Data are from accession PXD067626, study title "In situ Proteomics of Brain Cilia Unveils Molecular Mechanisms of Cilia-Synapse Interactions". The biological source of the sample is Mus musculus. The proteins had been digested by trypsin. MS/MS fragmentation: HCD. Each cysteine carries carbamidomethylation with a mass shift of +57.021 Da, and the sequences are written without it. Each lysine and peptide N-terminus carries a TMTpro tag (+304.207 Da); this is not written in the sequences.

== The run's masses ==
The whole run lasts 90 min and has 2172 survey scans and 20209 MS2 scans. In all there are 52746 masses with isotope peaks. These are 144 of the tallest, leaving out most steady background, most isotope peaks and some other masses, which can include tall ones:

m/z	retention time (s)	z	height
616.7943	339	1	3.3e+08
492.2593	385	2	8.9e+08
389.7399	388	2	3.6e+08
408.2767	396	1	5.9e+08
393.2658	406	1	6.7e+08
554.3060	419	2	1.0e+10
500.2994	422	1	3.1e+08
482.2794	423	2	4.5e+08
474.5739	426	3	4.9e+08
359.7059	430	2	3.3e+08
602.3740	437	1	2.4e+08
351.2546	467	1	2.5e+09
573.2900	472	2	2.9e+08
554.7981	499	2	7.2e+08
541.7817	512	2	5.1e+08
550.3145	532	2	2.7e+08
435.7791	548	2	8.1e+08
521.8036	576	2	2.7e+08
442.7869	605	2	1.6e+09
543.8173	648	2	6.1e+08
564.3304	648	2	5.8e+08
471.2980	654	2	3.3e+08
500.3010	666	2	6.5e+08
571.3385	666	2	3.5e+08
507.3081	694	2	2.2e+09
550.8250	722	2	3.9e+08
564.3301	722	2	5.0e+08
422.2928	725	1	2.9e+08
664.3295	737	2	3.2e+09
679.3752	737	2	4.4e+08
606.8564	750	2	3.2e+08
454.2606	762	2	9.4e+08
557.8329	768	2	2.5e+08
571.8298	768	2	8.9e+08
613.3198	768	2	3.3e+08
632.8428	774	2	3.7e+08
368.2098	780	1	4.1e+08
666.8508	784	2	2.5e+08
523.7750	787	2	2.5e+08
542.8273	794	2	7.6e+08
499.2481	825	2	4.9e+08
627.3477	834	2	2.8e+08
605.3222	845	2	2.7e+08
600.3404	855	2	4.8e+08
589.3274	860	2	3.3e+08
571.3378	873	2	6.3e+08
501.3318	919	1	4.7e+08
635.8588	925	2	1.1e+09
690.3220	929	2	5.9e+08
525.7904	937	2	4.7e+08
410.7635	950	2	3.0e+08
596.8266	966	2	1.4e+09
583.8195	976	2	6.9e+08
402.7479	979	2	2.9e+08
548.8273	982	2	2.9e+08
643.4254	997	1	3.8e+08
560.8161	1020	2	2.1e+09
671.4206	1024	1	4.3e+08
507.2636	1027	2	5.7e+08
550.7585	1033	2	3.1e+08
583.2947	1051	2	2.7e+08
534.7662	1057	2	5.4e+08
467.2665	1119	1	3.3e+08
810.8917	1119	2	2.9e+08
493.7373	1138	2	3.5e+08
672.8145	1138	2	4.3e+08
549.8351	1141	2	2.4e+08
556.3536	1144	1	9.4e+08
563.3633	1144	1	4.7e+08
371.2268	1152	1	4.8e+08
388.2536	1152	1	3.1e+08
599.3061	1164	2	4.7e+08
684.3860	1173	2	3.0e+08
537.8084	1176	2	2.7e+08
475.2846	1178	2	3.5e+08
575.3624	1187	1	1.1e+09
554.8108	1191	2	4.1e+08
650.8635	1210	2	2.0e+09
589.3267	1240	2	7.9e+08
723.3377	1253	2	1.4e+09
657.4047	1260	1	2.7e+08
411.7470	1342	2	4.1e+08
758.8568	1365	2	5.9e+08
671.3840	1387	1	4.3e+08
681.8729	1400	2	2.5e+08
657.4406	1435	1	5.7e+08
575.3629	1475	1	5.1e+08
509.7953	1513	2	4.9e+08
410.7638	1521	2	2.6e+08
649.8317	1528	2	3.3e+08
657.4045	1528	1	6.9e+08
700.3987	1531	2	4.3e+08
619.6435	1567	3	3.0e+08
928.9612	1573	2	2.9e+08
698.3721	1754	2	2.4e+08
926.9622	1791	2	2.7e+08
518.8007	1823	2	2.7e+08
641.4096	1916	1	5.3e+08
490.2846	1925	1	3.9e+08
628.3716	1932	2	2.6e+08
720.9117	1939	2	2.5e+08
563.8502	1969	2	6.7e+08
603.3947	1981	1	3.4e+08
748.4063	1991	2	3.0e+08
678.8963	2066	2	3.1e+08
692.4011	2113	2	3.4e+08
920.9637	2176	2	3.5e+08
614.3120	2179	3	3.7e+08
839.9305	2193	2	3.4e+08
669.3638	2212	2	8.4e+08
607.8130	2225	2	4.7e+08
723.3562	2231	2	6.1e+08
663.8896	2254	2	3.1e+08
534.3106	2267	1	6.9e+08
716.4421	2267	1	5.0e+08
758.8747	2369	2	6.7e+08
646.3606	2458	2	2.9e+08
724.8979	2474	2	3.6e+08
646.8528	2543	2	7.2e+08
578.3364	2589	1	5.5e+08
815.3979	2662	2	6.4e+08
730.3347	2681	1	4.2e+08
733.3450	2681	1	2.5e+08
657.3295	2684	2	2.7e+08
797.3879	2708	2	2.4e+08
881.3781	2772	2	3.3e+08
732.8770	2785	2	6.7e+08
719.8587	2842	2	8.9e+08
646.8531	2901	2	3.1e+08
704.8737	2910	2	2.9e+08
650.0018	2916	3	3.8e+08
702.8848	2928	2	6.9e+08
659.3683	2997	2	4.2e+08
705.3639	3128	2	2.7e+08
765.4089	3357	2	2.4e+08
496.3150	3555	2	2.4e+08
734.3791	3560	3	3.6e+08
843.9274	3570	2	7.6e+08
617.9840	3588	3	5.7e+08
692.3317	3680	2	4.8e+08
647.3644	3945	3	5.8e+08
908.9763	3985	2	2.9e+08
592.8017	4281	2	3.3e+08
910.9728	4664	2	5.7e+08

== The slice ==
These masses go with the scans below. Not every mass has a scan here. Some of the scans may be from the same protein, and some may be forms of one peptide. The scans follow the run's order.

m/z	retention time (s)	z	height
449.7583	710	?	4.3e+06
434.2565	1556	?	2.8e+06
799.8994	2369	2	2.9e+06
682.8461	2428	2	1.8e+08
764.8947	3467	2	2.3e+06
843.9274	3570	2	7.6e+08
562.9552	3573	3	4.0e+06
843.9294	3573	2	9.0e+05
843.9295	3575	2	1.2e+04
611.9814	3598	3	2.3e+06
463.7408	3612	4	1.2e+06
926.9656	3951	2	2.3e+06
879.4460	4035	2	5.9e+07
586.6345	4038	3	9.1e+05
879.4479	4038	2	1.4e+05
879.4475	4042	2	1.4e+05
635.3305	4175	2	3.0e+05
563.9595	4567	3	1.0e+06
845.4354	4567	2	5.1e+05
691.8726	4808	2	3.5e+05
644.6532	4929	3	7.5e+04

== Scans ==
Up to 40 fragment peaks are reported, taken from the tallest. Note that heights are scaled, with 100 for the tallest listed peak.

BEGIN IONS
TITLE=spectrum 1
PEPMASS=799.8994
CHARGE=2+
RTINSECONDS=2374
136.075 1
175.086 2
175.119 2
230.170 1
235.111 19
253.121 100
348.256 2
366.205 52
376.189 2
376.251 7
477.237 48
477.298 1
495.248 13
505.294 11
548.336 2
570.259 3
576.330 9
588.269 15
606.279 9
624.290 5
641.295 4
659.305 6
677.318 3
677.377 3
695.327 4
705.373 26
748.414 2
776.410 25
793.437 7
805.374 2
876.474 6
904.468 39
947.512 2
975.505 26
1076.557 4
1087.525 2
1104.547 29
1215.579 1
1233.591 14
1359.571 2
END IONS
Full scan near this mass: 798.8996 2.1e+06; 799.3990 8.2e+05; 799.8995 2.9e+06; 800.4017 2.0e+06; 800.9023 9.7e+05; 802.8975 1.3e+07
Identified fragments:
y(2): 253.12
y(3): 366.21
y(4)-H2O: 477.24
b(6): 904.47
b(8): 1104.55
b(7): 975.51
b(4): 705.37
b(5): 776.41
y(2)-H2O: 235.11
b(9): 1233.59
y(4): 495.25
b(2): 505.29
b(3): 576.33
y(5)-H2O: 606.28
b(1): 376.25
a(6): 876.47
y(5): 624.29
a(8): 1076.56
y(6): 695.33
a(4): 677.38
y(6)-H2O: 677.32
b(8)-NH3: 1087.53
y(7)-H2O: 805.37
a(1): 348.26
a(7): 947.51
a(5): 748.41
a(3): 548.34
b(9)-H2O: 1215.58
a(2): 477.30
ID: AEAEAQAEELSF (confidence 99%)
Protein: Pyruvate carboxylase, mitochondrial (Pc, Q05920)

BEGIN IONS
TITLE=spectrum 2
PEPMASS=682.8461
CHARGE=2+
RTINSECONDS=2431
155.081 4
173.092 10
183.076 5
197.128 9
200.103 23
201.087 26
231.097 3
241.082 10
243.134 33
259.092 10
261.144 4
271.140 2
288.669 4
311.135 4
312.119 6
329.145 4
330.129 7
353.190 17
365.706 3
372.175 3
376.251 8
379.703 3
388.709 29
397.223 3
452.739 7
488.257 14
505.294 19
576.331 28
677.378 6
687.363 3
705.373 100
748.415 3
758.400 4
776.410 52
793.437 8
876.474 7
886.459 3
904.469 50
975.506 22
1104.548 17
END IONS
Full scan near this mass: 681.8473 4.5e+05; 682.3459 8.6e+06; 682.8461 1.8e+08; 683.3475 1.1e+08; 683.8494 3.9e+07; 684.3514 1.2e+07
Against scan 1, the neutral mass is about 234.11 Da lighter. The peaks in common include scan 1's b(1), b(2), b(3), b(4), b(5), b(6), b(7) and b(8). Shifted by that mass: scan 1's y(4) to 261.14 (y(2) here).
Identified fragments:
b(4): 705.37
b(5): 776.41
b(6): 904.47
y(2)-H2O: 243.13
b(3): 576.33
int. EA: 201.09
int. AQ: 200.10
b(7): 975.51
b(2): 505.29
b(8): 1104.55
int. EE-H2O: 241.08
int. EE: 259.09
int. EA-CO: 173.09
b(1): 376.25
int. EAE: 330.13
a(6): 876.47
a(4): 677.38
int. EAE-H2O: 312.12
int. EA-H2O: 183.08
b(5)-H2O: 758.40
int. EAQ: 329.15
y(2): 261.14
int. EAQ-H2O: 311.14
a(5): 748.42
b(4)-H2O: 687.36
int. EE-CO: 231.10
y(3)-H2O: 372.18
b(6)-H2O: 886.46
int. AQA: 271.14
ID: AEAEAQAEEL (confidence 99%)
Protein: Pyruvate carboxylase, mitochondrial (Pc, Q05920)

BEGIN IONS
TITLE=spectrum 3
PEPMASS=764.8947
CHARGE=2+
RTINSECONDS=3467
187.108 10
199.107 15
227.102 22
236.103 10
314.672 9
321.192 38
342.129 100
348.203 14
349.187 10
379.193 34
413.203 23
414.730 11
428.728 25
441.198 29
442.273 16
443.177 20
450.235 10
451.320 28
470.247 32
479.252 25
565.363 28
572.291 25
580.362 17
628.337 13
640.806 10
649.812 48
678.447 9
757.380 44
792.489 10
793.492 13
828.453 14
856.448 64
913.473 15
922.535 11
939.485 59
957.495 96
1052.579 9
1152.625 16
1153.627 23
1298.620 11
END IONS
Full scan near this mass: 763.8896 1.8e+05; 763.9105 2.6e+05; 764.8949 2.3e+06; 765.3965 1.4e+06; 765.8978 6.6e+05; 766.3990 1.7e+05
Identified fragments:
int. PED: 342.13
b(6): 957.50
b(5): 856.45
b(6)-H2O: 939.49
b(9) 2+: 649.81
b(4): 757.38
b(6)-H2O 2+: 470.25
int. PEDV: 441.20
b(5) 2+: 428.73
y(5): 572.29
b(6) 2+: 479.25
int. PE: 227.10
int. TPED: 443.18
b(1): 442.27
int. TP: 199.11
a(5): 828.45
b(3): 628.34
b(9): 1298.62
b(9)-H2O 2+: 640.81
ID: HGEEVTPEDVL (confidence 99%)
Protein: Pyruvate carboxylase, mitochondrial (Pc, Q05920)

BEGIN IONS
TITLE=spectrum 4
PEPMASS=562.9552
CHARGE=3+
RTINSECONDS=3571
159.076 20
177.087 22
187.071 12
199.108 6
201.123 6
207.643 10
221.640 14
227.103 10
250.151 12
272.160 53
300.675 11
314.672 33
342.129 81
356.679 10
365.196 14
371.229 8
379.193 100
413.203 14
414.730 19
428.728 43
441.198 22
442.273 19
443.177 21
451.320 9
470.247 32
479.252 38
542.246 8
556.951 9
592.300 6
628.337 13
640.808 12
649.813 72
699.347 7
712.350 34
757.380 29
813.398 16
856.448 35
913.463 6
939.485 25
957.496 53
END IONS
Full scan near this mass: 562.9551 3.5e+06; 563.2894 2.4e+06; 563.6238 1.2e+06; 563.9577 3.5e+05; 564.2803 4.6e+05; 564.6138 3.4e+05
Compared with scan 3, this peptide measures about 158.07 Da heavier. The peaks in common include that scan's b(1), b(3), b(4), b(5), b(5) 2+, b(6), b(6) 2+ and b(9) 2+.
Identified fragments:
b(4) 2+: 379.19
int. PED: 342.13
b(9) 2+: 649.81
y(3)-H2O: 272.16
b(6): 957.50
b(5) 2+: 428.73
b(6) 2+: 479.25
b(5): 856.45
y(7)-H2O: 712.35
b(3) 2+: 314.67
b(6)-H2O 2+: 470.25
b(4): 757.38
b(6)-H2O: 939.49
y(2): 177.09
int. PEDV: 441.20
int. TPED: 443.18
y(2)-H2O: 159.08
b(1): 442.27
y(8)-H2O: 813.40
b(1) 2+: 221.64
b(3): 628.34
int. GE: 187.07
b(9)-H2O 2+: 640.81
b(2) 2+: 250.15
int. PE: 227.10
precursor-H2O 3+: 556.95
y(4)-H2O: 371.23
b(10) 2+: 699.35
b(8) 2+: 592.30
int. VT: 201.12
int. TP: 199.11
ID: HGEEVTPEDVLSA (confidence 99%)
Protein: Pyruvate carboxylase, mitochondrial (Pc, Q05920)

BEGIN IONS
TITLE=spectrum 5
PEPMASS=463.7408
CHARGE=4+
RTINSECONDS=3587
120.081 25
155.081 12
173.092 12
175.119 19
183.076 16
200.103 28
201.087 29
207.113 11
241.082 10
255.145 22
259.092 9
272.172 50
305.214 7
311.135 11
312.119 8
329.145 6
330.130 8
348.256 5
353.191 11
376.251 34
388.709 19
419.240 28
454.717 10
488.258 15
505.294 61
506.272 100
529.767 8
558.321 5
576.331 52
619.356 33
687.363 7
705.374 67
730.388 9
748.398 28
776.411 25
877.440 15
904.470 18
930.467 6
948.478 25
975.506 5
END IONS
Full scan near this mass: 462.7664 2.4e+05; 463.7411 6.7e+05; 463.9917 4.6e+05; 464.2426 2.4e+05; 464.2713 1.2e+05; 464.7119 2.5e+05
Compared with scan 1, the neutral mass is about 253.15 Da heavier. Shared peaks include scan 1's b(1), b(2), b(3), b(4), b(5), b(6) and b(7). Moved by the same mass: scan 1's y(2) to 506.27 (y(4) here), y(3) to 619.36 (y(5) here), y(4) to 748.40 (y(6) here), y(5) to 877.44 (y(7) here), y(6) to 948.48 (y(8) here).
Identified fragments:
y(4): 506.27
b(4): 705.37
b(2): 505.29
b(3): 576.33
y(2): 272.17
b(1): 376.25
y(5): 619.36
int. EA: 201.09
y(3): 419.24
y(6): 748.40
int. AQ: 200.10
y(8): 948.48
F immonium: 120.08
b(5): 776.41
y(2)-NH3: 255.15
y(1): 175.12
b(6): 904.47
int. EA-H2O: 183.08
y(7): 877.44
y(4)-H2O: 488.26
int. EA-CO: 173.09
int. EAQ-H2O: 311.14
int. EE-H2O: 241.08
y(6)-H2O: 730.39
int. EE: 259.09
int. EAE-H2O: 312.12
y(9)-H2O 2+: 529.77
int. EAE: 330.13
cleaved tag: 305.21
b(4)-H2O: 687.36
int. EAQ: 329.15
y(8)-H2O: 930.47
b(7): 975.51
b(3)-H2O: 558.32
a(1): 348.26
ID: AEAEAQAEELSFPR (confidence 99%)
Protein: Pyruvate carboxylase, mitochondrial (Pc, Q05920)

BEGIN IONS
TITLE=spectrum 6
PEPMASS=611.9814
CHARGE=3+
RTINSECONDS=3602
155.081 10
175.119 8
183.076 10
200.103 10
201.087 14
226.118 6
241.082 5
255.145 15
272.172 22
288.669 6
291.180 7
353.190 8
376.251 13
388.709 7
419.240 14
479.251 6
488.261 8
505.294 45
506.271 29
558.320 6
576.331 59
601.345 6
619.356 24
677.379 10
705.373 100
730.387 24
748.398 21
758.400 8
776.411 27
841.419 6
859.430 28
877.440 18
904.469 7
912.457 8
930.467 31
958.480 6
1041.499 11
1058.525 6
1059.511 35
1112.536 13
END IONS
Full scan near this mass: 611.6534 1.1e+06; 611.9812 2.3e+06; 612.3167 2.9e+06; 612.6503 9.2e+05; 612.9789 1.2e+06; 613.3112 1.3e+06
Identified fragments: nothing assigned
ID: none found

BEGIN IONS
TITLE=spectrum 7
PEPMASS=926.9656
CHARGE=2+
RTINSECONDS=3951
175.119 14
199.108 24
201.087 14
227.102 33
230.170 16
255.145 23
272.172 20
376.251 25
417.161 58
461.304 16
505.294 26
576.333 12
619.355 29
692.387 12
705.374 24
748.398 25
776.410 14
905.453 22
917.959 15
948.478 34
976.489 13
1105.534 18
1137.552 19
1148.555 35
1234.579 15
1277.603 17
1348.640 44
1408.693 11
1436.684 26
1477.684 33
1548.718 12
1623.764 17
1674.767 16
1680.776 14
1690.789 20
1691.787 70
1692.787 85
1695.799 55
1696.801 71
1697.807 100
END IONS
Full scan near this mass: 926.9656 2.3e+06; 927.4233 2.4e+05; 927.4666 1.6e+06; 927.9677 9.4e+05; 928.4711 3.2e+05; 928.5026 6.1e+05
Relative to scan 5, the neutral mass is about 0.98 Da heavier. Recurring here: scan 5's b(3), b(4), b(5), y(1), y(2), y(5), y(6) and y(8). Shifted by that mass: that scan's b(6) to 905.45, b(7) to 976.49.
Identified fragments:
y(12): 1348.64
y(10): 1148.56
y(8): 948.48
y(13): 1477.68
y(5): 619.36
b(2): 505.29
y(6): 748.40
b(1): 376.25
b(4): 705.37
y(2)-NH3: 255.15
b(6): 905.45
y(2): 272.17
b(8): 1105.53
y(11): 1277.60
b(9): 1234.58
precursor-H2O 2+: 917.96
b(5): 776.41
y(1): 175.12
b(7): 976.49
b(3): 576.33
ID: AEAEAQ[Deamidated]AEELSFPR (confidence 99%)
Protein: Pyruvate carboxylase, mitochondrial (Pc, Q05920)

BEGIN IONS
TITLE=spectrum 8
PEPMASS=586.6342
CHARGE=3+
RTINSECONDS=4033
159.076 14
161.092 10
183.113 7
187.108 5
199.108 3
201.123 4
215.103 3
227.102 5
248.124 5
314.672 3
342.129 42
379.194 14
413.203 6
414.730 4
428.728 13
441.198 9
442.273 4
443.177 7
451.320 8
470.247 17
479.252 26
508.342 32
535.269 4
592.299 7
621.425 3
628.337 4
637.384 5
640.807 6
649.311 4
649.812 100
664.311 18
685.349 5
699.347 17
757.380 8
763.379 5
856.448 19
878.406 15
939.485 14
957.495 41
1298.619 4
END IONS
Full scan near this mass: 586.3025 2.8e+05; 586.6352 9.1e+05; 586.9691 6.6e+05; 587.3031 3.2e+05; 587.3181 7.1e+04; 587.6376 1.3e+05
Against scan 4, the neutral mass is about 71.04 Da heavier. Recurring here: that scan's b(4) 2+, b(5), b(5) 2+, b(6), b(6) 2+, b(8) 2+, b(9) 2+ and b(10) 2+. Moved by the same mass: scan 4's y(2) to 248.12 (y(3) here).
Identified fragments:
b(9) 2+: 649.81
int. PED: 342.13
b(6): 957.50
b(6) 2+: 479.25
b(5): 856.45
b(10) 2+: 699.35
b(6)-H2O 2+: 470.25
b(6)-H2O: 939.49
int. SA: 159.08
b(4) 2+: 379.19
b(5) 2+: 428.73
y(2): 161.09
int. PEDV: 441.20
b(4): 757.38
int. TPED: 443.18
int. VT-H2O: 183.11
b(8) 2+: 592.30
b(9)-H2O 2+: 640.81
int. PE: 227.10
int. DV-CO: 187.11
y(3): 248.12
int. VT: 201.12
b(1): 442.27
b(3): 628.34
b(9): 1298.62
int. DV: 215.10
int. TP: 199.11
b(3) 2+: 314.67
ID: HGEEVTPEDVLSAA (confidence 99%)
Protein: Pyruvate carboxylase, mitochondrial (Pc, Q05920)

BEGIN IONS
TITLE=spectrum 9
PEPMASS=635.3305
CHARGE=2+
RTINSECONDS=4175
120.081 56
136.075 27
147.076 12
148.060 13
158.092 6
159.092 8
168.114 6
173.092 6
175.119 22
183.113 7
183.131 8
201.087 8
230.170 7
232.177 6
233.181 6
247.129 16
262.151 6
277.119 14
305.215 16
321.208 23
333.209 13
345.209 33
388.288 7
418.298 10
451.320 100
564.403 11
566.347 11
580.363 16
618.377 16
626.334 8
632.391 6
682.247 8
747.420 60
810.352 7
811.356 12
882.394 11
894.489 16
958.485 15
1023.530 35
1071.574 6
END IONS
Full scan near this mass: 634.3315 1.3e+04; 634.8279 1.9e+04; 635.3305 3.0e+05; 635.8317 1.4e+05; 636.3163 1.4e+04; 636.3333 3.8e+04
Identified fragments:
b(4): 747.42
F immonium: 120.08
b(6): 1023.53
cleaved tag: 305.22
b(5): 894.49
y(2): 247.13
b(3): 618.38
y(1): 148.06
b(1): 418.30
ID: IAEEFEVE (confidence 99%)
Protein: Pyruvate carboxylase, mitochondrial (Pc, Q05920)

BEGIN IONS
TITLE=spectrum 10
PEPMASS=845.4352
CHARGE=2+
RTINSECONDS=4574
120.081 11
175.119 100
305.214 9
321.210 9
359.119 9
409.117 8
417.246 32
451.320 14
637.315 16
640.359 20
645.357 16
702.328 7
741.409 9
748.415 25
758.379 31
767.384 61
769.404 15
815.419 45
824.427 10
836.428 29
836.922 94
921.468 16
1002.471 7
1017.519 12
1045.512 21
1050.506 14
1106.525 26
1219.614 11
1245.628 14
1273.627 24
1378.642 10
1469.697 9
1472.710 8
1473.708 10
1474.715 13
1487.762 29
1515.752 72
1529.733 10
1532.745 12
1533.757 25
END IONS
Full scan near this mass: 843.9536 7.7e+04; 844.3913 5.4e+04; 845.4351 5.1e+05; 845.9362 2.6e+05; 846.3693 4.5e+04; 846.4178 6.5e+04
Identified fragments:
y(1): 175.12
precursor-NH3 2+: 836.92
b(10): 1515.75
y(3): 417.25
a(10): 1487.76
precursor-H2O 2+: 836.43
b(8): 1273.63
b(6): 1045.51
b(3): 640.36
y(5): 645.36
y(7): 921.47
b(4): 769.40
y(8): 1050.51
a(8): 1245.63
a(6): 1017.52
F immonium: 120.08
a(4): 741.41
cleaved tag: 305.21
ID: IAEEFEVELER and a sodium ion in place of a proton (+21.982 Da), position not fixed by the fragments (confidence 90%)
Protein: Pyruvate carboxylase, mitochondrial (Pc, Q05920)

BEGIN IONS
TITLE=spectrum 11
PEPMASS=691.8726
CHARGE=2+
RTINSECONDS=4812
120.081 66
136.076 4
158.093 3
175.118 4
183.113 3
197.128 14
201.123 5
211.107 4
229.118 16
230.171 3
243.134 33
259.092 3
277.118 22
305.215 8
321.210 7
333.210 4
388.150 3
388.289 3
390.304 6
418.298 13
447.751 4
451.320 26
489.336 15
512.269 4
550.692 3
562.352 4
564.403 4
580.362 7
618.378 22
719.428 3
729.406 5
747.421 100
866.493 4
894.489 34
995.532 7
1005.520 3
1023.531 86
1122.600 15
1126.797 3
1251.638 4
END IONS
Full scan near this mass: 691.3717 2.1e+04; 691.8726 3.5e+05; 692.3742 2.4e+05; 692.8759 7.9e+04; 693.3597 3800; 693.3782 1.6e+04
Compared with scan 9, this peptide measures about 113.08 Da heavier. The peaks in common include that scan's b(1), b(3), b(4), b(5) and b(6).
Identified fragments:
b(4): 747.42
b(6): 1023.53
F immonium: 120.08
b(5): 894.49
y(2)-H2O: 243.13
b(3): 618.38
int. EF: 277.12
int. EV: 229.12
b(2): 489.34
b(7): 1122.60
b(1): 418.30
cleaved tag: 305.22
a(6): 995.53
a(1): 390.30
b(4)-H2O: 729.41
int. EV-CO: 201.12
int. EV-H2O: 211.11
a(5): 866.49
b(8): 1251.64
int. EE: 259.09
b(6)-H2O: 1005.52
a(4): 719.43
ID: IAEEFEVEL (confidence 99%)
Protein: Pyruvate carboxylase, mitochondrial (Pc, Q05920)

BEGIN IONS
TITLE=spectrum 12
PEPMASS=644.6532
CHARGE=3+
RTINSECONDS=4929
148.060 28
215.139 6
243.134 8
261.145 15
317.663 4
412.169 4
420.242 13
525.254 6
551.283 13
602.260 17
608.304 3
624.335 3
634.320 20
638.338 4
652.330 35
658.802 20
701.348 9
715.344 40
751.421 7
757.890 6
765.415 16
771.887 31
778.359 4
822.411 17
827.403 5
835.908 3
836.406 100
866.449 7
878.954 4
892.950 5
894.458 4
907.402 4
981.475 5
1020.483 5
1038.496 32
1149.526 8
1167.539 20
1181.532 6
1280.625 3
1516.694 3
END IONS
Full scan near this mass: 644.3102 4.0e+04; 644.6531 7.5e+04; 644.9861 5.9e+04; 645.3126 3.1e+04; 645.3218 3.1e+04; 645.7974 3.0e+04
Identified fragments: nothing assigned
ID: no peptide assigned

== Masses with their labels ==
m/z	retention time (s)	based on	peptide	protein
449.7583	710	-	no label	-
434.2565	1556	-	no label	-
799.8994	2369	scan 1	AEAEAQAEELSF	Pc
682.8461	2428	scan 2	AEAEAQAEEL	Pc
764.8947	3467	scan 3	HGEEVTPEDVL	Pc
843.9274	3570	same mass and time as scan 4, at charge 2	HGEEVTPEDVLSA	Pc
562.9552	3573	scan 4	HGEEVTPEDVLSA	Pc
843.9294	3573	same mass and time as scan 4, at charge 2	HGEEVTPEDVLSA	Pc
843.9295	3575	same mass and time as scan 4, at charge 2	HGEEVTPEDVLSA	Pc
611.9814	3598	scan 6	no label	-
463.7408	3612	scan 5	AEAEAQAEELSFPR	Pc
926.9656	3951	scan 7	AEAEAQ[Deamidated]AEELSFPR	Pc
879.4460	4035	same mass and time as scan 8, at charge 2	HGEEVTPEDVLSAA	Pc
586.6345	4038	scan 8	HGEEVTPEDVLSAA	Pc
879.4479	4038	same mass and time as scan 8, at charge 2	HGEEVTPEDVLSAA	Pc
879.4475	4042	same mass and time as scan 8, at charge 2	HGEEVTPEDVLSAA	Pc
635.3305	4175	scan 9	IAEEFEVE	Pc
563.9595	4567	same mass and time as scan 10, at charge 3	IAEEFEVELER with a sodium ion in place of a proton (+21.982 Da); the site is not settled	Pc
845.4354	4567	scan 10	IAEEFEVELER and a sodium ion in place of a proton (+21.982 Da), position not fixed by the fragments	Pc
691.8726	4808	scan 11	IAEEFEVEL	Pc
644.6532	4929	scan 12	no label	-

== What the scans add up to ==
- Scans 1, 2, 3, 4, 5, 7, 8, 9, 10 and 11: 9 peptides of Pyruvate carboxylase, mitochondrial (Pc, Q05920). These scans cover residues 929-942, 998-1011 and 1044-1054 of its 1178 residues.